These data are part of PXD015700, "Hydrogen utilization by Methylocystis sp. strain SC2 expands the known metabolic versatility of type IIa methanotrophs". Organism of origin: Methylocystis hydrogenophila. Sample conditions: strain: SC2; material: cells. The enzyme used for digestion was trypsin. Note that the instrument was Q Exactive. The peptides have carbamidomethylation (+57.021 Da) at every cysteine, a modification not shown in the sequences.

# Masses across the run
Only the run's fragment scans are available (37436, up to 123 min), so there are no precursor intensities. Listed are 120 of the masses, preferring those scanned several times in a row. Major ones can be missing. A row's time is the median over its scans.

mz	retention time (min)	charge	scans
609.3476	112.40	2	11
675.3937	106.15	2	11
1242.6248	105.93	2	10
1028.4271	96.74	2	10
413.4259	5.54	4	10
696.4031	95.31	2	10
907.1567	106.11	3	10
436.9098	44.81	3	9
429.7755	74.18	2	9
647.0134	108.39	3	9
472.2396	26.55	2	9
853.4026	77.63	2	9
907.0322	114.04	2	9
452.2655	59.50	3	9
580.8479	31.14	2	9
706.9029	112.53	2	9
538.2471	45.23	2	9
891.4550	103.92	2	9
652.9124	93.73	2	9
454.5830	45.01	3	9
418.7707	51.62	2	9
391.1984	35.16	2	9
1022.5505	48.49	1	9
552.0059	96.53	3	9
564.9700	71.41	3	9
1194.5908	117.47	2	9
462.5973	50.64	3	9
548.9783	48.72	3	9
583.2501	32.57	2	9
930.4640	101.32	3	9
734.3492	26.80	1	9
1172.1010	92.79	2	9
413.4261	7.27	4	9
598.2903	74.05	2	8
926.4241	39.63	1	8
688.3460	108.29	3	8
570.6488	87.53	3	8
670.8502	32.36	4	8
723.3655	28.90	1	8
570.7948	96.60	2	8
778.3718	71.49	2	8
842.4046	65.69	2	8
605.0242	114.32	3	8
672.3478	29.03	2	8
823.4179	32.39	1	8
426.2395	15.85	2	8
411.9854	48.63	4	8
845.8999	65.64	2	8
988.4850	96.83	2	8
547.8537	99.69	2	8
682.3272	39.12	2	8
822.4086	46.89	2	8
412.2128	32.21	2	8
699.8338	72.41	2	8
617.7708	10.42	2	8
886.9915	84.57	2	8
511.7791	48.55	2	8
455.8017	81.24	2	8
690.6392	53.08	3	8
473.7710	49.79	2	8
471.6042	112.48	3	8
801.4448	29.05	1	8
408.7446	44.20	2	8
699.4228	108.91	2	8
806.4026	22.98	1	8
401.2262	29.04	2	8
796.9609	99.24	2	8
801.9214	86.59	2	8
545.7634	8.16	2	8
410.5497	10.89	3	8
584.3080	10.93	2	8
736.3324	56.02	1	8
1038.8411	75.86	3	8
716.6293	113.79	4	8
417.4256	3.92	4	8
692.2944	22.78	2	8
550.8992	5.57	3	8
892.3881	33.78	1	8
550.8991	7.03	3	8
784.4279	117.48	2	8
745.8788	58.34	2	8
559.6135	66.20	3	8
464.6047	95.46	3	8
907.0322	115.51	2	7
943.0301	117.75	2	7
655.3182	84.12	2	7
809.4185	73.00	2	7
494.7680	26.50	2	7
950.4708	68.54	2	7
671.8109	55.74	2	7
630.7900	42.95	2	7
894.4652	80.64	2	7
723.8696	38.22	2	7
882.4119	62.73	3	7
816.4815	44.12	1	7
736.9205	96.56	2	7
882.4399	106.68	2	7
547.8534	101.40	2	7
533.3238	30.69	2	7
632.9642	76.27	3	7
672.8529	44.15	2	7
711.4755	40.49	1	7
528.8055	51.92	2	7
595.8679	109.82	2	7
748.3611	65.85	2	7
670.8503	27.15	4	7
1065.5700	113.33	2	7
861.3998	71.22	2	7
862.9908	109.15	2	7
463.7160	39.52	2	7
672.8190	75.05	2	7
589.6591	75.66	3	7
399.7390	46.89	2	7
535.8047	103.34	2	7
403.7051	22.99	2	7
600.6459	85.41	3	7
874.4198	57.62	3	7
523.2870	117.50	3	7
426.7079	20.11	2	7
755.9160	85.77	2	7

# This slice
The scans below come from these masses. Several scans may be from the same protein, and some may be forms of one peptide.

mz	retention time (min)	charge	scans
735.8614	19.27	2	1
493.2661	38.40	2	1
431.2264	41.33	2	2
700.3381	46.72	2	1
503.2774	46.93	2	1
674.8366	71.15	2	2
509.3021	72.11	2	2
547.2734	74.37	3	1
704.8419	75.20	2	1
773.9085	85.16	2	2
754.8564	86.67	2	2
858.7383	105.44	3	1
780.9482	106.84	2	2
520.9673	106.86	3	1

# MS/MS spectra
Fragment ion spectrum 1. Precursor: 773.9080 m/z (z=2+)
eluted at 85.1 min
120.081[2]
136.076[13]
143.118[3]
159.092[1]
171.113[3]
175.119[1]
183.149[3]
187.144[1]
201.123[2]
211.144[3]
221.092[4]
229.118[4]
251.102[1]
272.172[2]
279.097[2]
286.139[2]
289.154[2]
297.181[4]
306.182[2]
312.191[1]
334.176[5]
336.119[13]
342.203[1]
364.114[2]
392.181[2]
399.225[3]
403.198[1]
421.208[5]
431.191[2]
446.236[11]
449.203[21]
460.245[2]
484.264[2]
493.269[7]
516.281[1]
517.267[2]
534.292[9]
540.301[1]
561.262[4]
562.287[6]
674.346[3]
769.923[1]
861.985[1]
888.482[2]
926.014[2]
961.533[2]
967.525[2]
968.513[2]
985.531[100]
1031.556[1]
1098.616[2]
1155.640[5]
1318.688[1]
Putative IDs:
- LDYGIPLTLDSSPR, very high
Source protein: Methylmalonyl-CoA mutase (F7D13_14125, A0ABX6EMB9, Methylocystis rosea)
Annotation: immonium Y at 136.076, internal GI-CO at 143.118, internal GI at 171.113, y1 at 175.119, internal IP-CO at 183.149, a2 at 201.123, internal IP at 211.144, internal YG at 221.092, b2 at 229.118, internal DY-CO at 251.102, y2 at 272.172, internal DY at 279.097, internal PLT at 312.191, internal YGI at 334.176, internal DYG at 336.119, b3 at 392.181, a4 at 421.208, b4-H2O at 431.191, y4 at 446.236, b4 at 449.203, y9-H2O²⁺ at 484.264, y9²⁺ at 493.269, a5 at 534.292, internal PLTLD at 540.301, y5 at 561.262, b5 at 562.287, y6 at 674.346, y8 at 888.482, y9-H2O at 967.525, y9-NH3 at 968.513, y9 at 985.531, y10 at 1098.616, y11 at 1155.640, y12 at 1318.688

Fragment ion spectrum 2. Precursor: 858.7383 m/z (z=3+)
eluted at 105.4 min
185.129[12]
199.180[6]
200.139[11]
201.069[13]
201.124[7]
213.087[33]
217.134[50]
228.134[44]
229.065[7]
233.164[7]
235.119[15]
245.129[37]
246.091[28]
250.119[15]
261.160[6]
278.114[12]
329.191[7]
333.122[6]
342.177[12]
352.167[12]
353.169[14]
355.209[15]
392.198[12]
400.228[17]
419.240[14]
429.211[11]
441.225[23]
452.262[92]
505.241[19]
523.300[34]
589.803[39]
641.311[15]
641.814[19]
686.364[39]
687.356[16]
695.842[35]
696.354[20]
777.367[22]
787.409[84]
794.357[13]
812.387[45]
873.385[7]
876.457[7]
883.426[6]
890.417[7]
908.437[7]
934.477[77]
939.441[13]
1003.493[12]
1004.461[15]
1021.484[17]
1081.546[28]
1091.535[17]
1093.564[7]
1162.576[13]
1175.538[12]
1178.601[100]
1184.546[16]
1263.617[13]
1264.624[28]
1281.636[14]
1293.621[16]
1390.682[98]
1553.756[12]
Putative IDs: unknown

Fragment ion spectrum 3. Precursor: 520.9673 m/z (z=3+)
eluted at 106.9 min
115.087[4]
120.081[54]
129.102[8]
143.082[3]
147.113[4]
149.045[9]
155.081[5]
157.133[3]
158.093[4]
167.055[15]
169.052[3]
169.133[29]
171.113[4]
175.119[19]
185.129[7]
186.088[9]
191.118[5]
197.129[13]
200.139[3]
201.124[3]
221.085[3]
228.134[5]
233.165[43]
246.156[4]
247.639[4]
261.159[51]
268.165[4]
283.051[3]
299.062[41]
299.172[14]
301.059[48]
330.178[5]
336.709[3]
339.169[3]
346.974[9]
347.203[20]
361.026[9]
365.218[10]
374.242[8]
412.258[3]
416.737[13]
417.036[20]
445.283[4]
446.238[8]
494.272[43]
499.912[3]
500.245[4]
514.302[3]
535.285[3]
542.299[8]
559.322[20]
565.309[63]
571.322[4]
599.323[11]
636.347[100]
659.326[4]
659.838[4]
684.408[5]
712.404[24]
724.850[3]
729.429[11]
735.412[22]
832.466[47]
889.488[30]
Putative IDs:
- IFLANLGPVAAFTAR, very high
Source protein: Methylmalonyl-CoA mutase (F7D13_14125, A0ABX6EMB9, Methylocystis rosea)
Annotation: internal AA-CO at 115.087, immonium F at 120.081, internal AA at 143.082, internal GP at 155.081, internal LA-CO at 157.133, y1-NH3 at 158.093, internal PV-CO at 169.133, internal LG at 171.113, y1 at 175.119, internal LA at 185.129, internal AN at 186.088, internal PV at 197.129, internal NL-CO at 200.139, internal NL at 228.134, a2 at 233.165, y2 at 246.156, y4²⁺ at 247.639, b2 at 261.159, internal LGP at 268.165, internal LAN at 299.172, y3-NH3 at 330.178, y3 at 347.203, b3 at 374.242, internal LANL at 412.258, y8²⁺ at 416.737, b4 at 445.283, internal FLAN at 446.238, y4 at 494.272, b5-NH3 at 542.299, b5 at 559.322, y5 at 565.309, y6 at 636.347, b7-NH3 at 712.404, b7 at 729.429, y7 at 735.412, y8 at 832.466, y9 at 889.488

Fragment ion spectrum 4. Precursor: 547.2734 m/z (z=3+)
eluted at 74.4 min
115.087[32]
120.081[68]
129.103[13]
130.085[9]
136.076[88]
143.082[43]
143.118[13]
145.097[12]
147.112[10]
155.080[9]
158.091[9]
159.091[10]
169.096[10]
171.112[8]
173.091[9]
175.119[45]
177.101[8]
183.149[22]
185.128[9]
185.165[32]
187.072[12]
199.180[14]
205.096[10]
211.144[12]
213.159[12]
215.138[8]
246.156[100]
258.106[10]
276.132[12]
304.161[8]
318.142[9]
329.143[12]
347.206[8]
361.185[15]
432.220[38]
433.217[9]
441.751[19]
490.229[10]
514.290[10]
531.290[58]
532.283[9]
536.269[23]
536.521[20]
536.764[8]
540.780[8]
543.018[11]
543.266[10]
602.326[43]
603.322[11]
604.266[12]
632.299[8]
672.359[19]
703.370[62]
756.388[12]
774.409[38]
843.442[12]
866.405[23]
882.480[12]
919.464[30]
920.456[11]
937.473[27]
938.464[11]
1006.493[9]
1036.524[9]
Putative IDs:
- AAADAGFVYATAVADAR, very high
Source protein: Methylmalonyl-CoA mutase (F7D13_14125, A0ABX6EMB9, Methylocystis rosea)
Annotation: a2 at 115.087, immonium F at 120.081, immonium Y at 136.076, b2 at 143.082, internal AV-CO at 143.118, internal AT-CO at 145.097, internal AT-H2O at 155.080, y1-NH3 at 158.091, internal AV at 171.112, internal AT at 173.091, y1 at 175.119, internal GF-CO at 177.101, internal AD at 187.072, internal GF at 205.096, y2 at 246.156, internal AAD at 258.106, internal AGF at 276.132, b4 at 329.143, y3 at 361.185, y4 at 432.220, y5 at 531.290, y6 at 602.326, b7 at 604.266, y7 at 703.370, y8 at 774.409, b9 at 866.405, y9-H2O at 919.464, y9-NH3 at 920.456, y9 at 937.473

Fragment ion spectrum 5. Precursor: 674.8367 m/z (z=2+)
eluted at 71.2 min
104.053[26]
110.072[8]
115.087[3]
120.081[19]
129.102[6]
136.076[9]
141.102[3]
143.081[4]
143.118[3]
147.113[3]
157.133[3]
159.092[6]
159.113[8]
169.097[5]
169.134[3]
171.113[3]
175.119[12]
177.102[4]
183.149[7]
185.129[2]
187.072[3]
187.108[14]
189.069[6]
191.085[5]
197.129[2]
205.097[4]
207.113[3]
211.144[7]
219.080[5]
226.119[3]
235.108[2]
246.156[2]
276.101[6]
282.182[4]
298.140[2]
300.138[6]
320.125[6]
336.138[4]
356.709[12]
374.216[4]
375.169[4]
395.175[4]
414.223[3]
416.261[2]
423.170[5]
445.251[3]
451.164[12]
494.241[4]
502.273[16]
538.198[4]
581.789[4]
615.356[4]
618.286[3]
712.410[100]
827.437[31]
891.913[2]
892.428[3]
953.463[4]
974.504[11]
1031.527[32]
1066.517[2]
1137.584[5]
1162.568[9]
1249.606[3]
Putative IDs:
- VSMGFDPLGAQAR, very high
Source protein: Methylmalonyl-CoA mutase (F7D13_14125, A0ABX6EMB9, Methylocystis rosea)
Annotation: immonium M at 104.053, immonium F at 120.081, internal LG-CO at 143.118, a2 at 159.113, b2-H2O at 169.097, internal LG at 171.113, y1 at 175.119, internal GF-CO at 177.102, internal PL-CO at 183.149, b2 at 187.108, internal MG at 189.069, internal SM-CO at 191.085, internal GF at 205.097, internal PL at 211.144, internal SM at 219.080, y2 at 246.156, internal SMG at 276.101, b3-H2O at 300.138, internal GFD at 320.125, internal MGF at 336.138, y7²⁺ at 356.709, y3 at 374.216, b4 at 375.169, y8²⁺ at 414.223, internal SMGF at 423.170, y4 at 445.251, internal MGFD at 451.164, y5 at 502.273, y11²⁺ at 581.789, y6 at 615.356, y7 at 712.410, y8 at 827.437, y9 at 974.504, y10 at 1031.527, y11 at 1162.568, y12 at 1249.606

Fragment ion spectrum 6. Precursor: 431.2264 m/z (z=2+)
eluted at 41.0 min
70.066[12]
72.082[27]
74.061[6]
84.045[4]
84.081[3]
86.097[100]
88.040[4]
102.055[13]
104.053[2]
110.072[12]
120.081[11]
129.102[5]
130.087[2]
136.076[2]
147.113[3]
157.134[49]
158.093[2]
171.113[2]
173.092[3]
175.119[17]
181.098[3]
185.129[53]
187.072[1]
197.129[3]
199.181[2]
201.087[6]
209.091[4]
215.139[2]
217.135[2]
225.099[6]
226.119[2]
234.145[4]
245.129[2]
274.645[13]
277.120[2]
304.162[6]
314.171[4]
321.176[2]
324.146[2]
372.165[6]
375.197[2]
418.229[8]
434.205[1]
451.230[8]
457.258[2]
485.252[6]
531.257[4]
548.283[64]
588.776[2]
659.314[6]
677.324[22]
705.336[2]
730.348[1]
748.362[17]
Putative IDs:
- LAEPFER, very high
Source protein: Methylmalonyl-CoA mutase (F7D13_14125, A0ABX6EMB9, Methylocystis rosea)
Annotation: immonium P at 70.066, immonium E-H2O at 84.045, immonium L/I at 86.097, immonium E at 102.055, immonium F at 120.081, a2 at 157.134, y1-NH3 at 158.093, internal AE-CO at 173.092, y1 at 175.119, b2 at 185.129, internal AE at 201.087, internal PF-CO at 217.135, internal PF at 245.129, y4²⁺ at 274.645, internal FE at 277.120, y2 at 304.162, b3 at 314.171, y3-NH3 at 434.205, y3 at 451.230, y4-NH3 at 531.257, y4 at 548.283, y5-H2O at 659.314, y5 at 677.324, y6-H2O at 730.348, y6 at 748.362

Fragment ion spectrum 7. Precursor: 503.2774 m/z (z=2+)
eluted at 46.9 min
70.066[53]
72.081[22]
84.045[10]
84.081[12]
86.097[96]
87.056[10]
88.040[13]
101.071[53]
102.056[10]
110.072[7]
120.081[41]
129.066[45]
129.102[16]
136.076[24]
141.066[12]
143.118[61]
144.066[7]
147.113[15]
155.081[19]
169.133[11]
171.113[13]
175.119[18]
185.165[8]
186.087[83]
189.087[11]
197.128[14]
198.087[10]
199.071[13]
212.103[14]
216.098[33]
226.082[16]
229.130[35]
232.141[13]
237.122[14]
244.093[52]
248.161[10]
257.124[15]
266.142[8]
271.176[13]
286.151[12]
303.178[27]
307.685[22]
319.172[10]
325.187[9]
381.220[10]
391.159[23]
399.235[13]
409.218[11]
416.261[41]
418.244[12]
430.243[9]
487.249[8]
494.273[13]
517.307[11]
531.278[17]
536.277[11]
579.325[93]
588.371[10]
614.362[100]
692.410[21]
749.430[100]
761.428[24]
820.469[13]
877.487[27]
Putative IDs:
- GAGAGLYLAGR, very high
Source protein: Methylmalonyl-CoA mutase (F7D13_14125, A0ABX6EMB9, Methylocystis rosea)
Annotation: immonium L/I at 86.097, a2 at 101.071, b2 at 129.066, immonium Y at 136.076, internal GL-CO at 143.118, internal GL at 171.113, y1 at 175.119, b3 at 186.087, a4 at 229.130, y2 at 232.141, b4 at 257.124, y3-NH3 at 286.151, y3 at 303.178, y4-NH3 at 399.235, b6-H2O at 409.218, y4 at 416.261, parent-H2O²⁺ at 494.273, y5 at 579.325, y6 at 692.410, y7 at 749.430, y8 at 820.469, y9 at 877.487

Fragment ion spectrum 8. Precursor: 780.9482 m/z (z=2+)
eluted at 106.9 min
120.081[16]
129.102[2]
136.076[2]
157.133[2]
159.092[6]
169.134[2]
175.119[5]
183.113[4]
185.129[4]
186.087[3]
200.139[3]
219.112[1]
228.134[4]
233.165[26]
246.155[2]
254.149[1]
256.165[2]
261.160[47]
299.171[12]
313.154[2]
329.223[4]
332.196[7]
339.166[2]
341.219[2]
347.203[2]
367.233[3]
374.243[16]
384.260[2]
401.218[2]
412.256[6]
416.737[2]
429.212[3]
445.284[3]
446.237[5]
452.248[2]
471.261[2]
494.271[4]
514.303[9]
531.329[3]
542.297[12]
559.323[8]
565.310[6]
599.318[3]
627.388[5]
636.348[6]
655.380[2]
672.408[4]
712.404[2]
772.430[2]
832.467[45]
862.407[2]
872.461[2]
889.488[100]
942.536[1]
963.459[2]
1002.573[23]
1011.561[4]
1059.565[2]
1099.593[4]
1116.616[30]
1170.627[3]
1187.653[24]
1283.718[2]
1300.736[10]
The same neutral mass as scan 3, in a different charge state and at about the same time. The peaks in common include scan 3's y2, y3, y4, y5, y6, y8, y8²⁺ and y9.
Putative IDs:
- IFLANLGPVAAFTAR, very high
Source protein: Methylmalonyl-CoA mutase (F7D13_14125, A0ABX6EMB9, Methylocystis rosea)
Annotation: immonium F at 120.081, internal LA-CO at 157.133, y1 at 175.119, internal LA at 185.129, internal AN at 186.087, internal NL-CO at 200.139, internal AF at 219.112, internal NL at 228.134, a2 at 233.165, y2 at 246.155, internal GPV at 254.149, b2 at 261.160, internal LAN at 299.171, internal FLA at 332.196, y3 at 347.203, internal LGPV at 367.233, b3 at 374.243, internal LANL at 412.256, y8²⁺ at 416.737, b4 at 445.284, internal FLAN at 446.237, y4 at 494.271, a5 at 531.329, b5-NH3 at 542.297, b5 at 559.323, y5 at 565.310, y6 at 636.348, b6-NH3 at 655.380, b6 at 672.408, b7-NH3 at 712.404, parent-NH3²⁺ at 772.430, y8 at 832.467, y9-NH3 at 872.461, y9 at 889.488, y10 at 1002.573, y11-NH3 at 1099.593, y11 at 1116.616, y12-NH3 at 1170.627, y12 at 1187.653, y13-NH3 at 1283.718, y13 at 1300.736

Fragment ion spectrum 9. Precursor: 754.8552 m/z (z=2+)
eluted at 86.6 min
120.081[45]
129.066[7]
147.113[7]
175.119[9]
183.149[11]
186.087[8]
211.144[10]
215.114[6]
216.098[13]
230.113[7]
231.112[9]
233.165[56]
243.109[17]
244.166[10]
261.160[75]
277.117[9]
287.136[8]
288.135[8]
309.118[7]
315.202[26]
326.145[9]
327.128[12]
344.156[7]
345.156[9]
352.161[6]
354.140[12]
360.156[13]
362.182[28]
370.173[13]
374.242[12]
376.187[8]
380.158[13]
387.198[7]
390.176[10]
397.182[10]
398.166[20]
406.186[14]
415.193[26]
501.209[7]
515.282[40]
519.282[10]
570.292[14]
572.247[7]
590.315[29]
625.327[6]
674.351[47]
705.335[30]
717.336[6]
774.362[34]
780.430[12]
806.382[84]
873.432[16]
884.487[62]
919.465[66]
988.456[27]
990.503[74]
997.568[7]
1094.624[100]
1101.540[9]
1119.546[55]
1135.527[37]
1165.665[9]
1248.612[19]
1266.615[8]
Putative IDs:
- GAGGFEALTDALCAR, high
Source protein: Methylmalonyl-CoA mutase (F7D13_14125, A0ABX6EMB9, Methylocystis rosea)
Annotation: immonium F at 120.081, b2 at 129.066, y1 at 175.119, b3 at 186.087, a4 at 215.114, b4 at 243.109, a5 at 362.182, b5 at 390.176, y3 at 406.186, b6-H2O at 501.209, b7-H2O at 572.247, y6 at 705.335, y7 at 806.382, y8 at 919.465, y9 at 990.503, y10-H2O at 1101.540, y10 at 1119.546, y11-H2O at 1248.612, y11 at 1266.615

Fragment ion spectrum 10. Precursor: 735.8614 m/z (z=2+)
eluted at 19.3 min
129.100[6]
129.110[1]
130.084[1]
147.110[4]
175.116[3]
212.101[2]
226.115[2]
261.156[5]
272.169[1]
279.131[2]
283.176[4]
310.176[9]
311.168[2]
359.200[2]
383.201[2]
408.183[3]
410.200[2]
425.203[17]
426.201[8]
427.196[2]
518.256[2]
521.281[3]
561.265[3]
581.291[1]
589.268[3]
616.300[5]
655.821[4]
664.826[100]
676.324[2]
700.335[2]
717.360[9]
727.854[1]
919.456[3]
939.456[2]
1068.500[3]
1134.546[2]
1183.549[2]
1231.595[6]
Putative IDs: none found

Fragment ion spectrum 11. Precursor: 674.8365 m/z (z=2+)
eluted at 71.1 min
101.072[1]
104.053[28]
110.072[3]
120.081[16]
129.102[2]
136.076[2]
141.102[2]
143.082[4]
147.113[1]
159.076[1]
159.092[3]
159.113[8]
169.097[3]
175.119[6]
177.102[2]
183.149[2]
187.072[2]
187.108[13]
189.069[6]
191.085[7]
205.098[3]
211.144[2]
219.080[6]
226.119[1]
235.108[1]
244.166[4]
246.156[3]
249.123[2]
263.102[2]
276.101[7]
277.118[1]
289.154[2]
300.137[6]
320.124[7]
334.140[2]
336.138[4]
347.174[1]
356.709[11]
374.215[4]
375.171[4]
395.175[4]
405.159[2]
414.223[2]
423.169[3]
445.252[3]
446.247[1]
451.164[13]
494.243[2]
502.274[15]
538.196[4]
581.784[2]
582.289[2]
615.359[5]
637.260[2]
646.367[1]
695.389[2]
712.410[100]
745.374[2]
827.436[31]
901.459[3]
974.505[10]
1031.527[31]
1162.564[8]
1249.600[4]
Same precursor as scan 5 and at about the same time. The peaks in common include that scan's y7²⁺, y8, y8²⁺, y9, y10, y11, y11²⁺ and y12.
Putative IDs:
- VSMGFDPLGAQAR, very high
Source protein: Methylmalonyl-CoA mutase (F7D13_14125, A0ABX6EMB9, Methylocystis rosea)
Annotation: immonium Q at 101.072, immonium M at 104.053, immonium F at 120.081, a2 at 159.113, b2-H2O at 169.097, y1 at 175.119, internal GF-CO at 177.102, internal PL-CO at 183.149, b2 at 187.108, internal MG at 189.069, internal SM-CO at 191.085, internal GF at 205.098, internal PL at 211.144, internal SM at 219.080, internal FD-CO at 235.108, y2 at 246.156, internal FD at 263.102, internal SMG at 276.101, b3-H2O at 300.137, internal GFD at 320.124, internal MGF at 336.138, a4 at 347.174, y7²⁺ at 356.709, y3 at 374.215, b4 at 375.171, y8²⁺ at 414.223, internal SMGF at 423.169, y4 at 445.252, internal MGFD at 451.164, y5 at 502.274, y11²⁺ at 581.784, y11²⁺ M+1 at 582.289, y6 at 615.359, b6 at 637.260, y7-NH3 at 695.389, y7 at 712.410, y8 at 827.436, y9 at 974.505, y10 at 1031.527, y11 at 1162.564, y12 at 1249.600

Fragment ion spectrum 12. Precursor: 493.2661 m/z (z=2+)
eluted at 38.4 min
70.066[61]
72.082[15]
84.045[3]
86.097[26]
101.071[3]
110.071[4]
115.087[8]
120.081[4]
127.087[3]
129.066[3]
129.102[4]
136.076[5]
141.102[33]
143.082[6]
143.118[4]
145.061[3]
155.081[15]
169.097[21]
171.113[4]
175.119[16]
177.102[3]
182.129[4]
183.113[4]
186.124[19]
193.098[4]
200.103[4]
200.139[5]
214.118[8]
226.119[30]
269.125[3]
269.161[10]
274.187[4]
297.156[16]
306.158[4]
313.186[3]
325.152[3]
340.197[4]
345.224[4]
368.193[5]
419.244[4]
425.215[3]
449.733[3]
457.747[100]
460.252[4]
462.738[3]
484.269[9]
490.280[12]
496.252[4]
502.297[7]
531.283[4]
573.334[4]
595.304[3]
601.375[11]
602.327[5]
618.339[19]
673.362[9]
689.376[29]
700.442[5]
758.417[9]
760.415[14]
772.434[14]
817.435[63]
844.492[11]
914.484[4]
Putative IDs:
- APGAAQALMR, very high
Source protein: Methylmalonyl-CoA mutase (F7D13_14125, A0ABX6EMB9, Methylocystis rosea)
Annotation: immonium P at 70.066, immonium Q-NH3 at 84.045, immonium L/I at 86.097, immonium Q at 101.071, internal AA-CO at 115.087, internal PG-CO at 127.087, internal GA at 129.066, a2 at 141.102, internal AA at 143.082, internal PG at 155.081, b2 at 169.097, y1 at 175.119, internal AQ at 200.103, b3 at 226.119, a4 at 269.161, b4 at 297.156, y2 at 306.158, a5 at 340.197, b5 at 368.193, y3 at 419.244, internal PGAAQ at 425.215, y9²⁺ at 457.747, y4 at 490.280, b6 at 496.252, y5 at 618.339, y6 at 689.376, y7 at 760.415, y8 at 817.435, y9 at 914.484
Further peaks fit a co-eluting peptide: NVVAAGLADR, 2+, precursor 493.27. Ions: b2 at 214.118, b3 at 313.186, y6 at 602.327, y7 at 673.362, y8 at 772.434

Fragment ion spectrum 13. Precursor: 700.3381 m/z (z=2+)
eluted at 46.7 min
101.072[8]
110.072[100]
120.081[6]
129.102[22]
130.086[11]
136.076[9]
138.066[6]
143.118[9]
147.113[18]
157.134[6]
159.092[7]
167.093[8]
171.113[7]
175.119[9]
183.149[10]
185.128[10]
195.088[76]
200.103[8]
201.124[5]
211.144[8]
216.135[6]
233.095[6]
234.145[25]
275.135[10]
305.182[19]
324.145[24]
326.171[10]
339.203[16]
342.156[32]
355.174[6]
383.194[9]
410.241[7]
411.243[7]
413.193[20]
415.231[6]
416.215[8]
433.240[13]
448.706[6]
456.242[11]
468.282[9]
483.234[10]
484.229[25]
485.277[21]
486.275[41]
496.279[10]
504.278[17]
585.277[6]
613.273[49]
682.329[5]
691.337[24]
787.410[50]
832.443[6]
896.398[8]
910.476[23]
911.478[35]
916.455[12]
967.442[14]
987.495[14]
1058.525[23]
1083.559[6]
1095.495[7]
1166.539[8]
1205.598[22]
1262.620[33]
Putative IDs:
- HGFAAEPWAQASK, very high
Source protein: a variant or close relative of Methylmalonyl-CoA mutase (F7D13_14125, A0ABX6EMB9, Methylocystis rosea)
Annotation: immonium Q at 101.072, immonium H at 110.072, immonium F at 120.081, y1-H2O at 129.102, y1-NH3 at 130.086, y1 at 147.113, immonium W at 159.092, a2 at 167.093, b2 at 195.088, internal AQ at 200.103, y2-H2O at 216.135, y2 at 234.145, y3 at 305.182, b3-H2O at 324.145, b3 at 342.156, internal PWA at 355.174, b4 at 413.193, y4-H2O at 415.231, y4-NH3 at 416.215, y4 at 433.240, b8²⁺ at 448.706, internal PWAQ at 483.234, b5 at 484.229, y5 at 504.278, a6 at 585.277, b6 at 613.273, parent-H2O²⁺ at 691.337, y7 at 787.410, b8 at 896.398, y8 at 916.455, b9 at 967.442, y9 at 987.495, y10 at 1058.525, b10 at 1095.495, b11 at 1166.539, y11 at 1205.598, y12 at 1262.620

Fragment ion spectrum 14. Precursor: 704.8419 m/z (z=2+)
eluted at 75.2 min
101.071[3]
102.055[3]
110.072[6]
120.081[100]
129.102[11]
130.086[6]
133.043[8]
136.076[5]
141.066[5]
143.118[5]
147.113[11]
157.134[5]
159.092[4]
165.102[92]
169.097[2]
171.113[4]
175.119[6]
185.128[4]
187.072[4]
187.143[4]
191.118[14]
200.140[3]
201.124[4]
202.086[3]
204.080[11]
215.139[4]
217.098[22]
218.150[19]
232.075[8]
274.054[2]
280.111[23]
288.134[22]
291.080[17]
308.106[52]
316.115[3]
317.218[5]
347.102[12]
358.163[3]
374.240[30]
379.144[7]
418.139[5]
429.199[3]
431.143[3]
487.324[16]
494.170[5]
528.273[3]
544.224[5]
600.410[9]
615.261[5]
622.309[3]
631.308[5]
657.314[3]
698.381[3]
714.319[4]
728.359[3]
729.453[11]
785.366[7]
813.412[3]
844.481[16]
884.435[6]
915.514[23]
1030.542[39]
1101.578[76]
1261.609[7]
Putative IDs:
- FCADADELLGVAK, very high
Source protein: Methylmalonyl-CoA mutase (F7D13_14125, A0ABX6EMB9, Methylocystis rosea)
Annotation: immonium E at 102.055, immonium F at 120.081, y1-H2O at 129.102, y1-NH3 at 130.086, immonium C(cam) at 133.043, internal LG-CO at 143.118, y1 at 147.113, internal LG at 171.113, internal AD at 187.072, y2-H2O at 200.140, y2-NH3 at 201.124, internal CA-CO at 204.080, y2 at 218.150, internal CA at 232.075, a2 at 280.111, b2 at 308.106, internal ADE at 316.115, y3 at 317.218, internal CAD at 347.102, internal DEL at 358.163, y4 at 374.240, b3 at 379.144, internal CADA at 418.139, internal ADEL at 429.199, internal DADE at 431.143, y5 at 487.324, b4 at 494.170, y6 at 600.410, y12-H2O²⁺ at 622.309, y12²⁺ at 631.308, y7 at 729.453, y8 at 844.481, y9 at 915.514, y10 at 1030.542, y11 at 1101.578, y12 at 1261.609

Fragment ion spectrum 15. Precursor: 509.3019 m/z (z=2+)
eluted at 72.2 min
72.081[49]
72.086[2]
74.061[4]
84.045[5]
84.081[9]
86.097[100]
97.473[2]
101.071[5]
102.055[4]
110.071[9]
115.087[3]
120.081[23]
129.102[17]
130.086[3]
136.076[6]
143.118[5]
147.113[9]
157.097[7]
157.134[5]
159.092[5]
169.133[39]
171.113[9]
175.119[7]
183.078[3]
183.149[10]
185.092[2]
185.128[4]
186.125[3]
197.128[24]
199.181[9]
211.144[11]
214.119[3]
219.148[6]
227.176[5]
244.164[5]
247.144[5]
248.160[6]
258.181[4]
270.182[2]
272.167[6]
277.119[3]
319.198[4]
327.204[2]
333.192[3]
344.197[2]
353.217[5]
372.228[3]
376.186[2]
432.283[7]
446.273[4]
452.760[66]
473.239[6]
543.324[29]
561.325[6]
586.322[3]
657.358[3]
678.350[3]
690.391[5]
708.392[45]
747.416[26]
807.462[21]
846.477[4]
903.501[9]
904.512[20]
Putative IDs: not identified
A peptide near this m/z would explain some peaks: LGVGFPTGIR, 2+, precursor 508.80. Ions: b2 at 171.113, y1 at 175.119, b3 at 270.182, b4 at 327.204, y4 at 446.273, y5 at 543.324, y6 at 690.391, y7 at 747.416, y9 at 903.501

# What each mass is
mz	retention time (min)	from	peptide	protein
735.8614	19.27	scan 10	unknown	-
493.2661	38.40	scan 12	APGAAQALMR	Methylmalonyl-CoA mutase (A0ABX6EMB9)
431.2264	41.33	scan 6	LAEPFER	Methylmalonyl-CoA mutase (A0ABX6EMB9)
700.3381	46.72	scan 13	HGFAAEPWAQASK	a variant or close relative of Methylmalonyl-CoA mutase (A0ABX6EMB9)
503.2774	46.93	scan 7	GAGAGLYLAGR	Methylmalonyl-CoA mutase (A0ABX6EMB9)
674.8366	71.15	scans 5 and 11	VSMGFDPLGAQAR	Methylmalonyl-CoA mutase (A0ABX6EMB9)
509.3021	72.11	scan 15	unknown	-
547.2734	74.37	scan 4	AAADAGFVYATAVADAR	Methylmalonyl-CoA mutase (A0ABX6EMB9)
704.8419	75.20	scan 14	FCADADELLGVAK	Methylmalonyl-CoA mutase (A0ABX6EMB9)
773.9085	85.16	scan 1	LDYGIPLTLDSSPR	Methylmalonyl-CoA mutase (A0ABX6EMB9)
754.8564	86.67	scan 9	GAGGFEALTDALCAR	Methylmalonyl-CoA mutase (A0ABX6EMB9)
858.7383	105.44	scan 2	unknown	-
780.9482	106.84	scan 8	IFLANLGPVAAFTAR	Methylmalonyl-CoA mutase (A0ABX6EMB9)
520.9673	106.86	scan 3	IFLANLGPVAAFTAR	Methylmalonyl-CoA mutase (A0ABX6EMB9)

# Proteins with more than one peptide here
- Scans 1, 3, 4, 5, 6, 7, 8, 9, 11, 12, 13 and 14: 10 peptides of Methylmalonyl-CoA mutase (F7D13_14125, A0ABX6EMB9, Methylocystis rosea) or of its close relatives.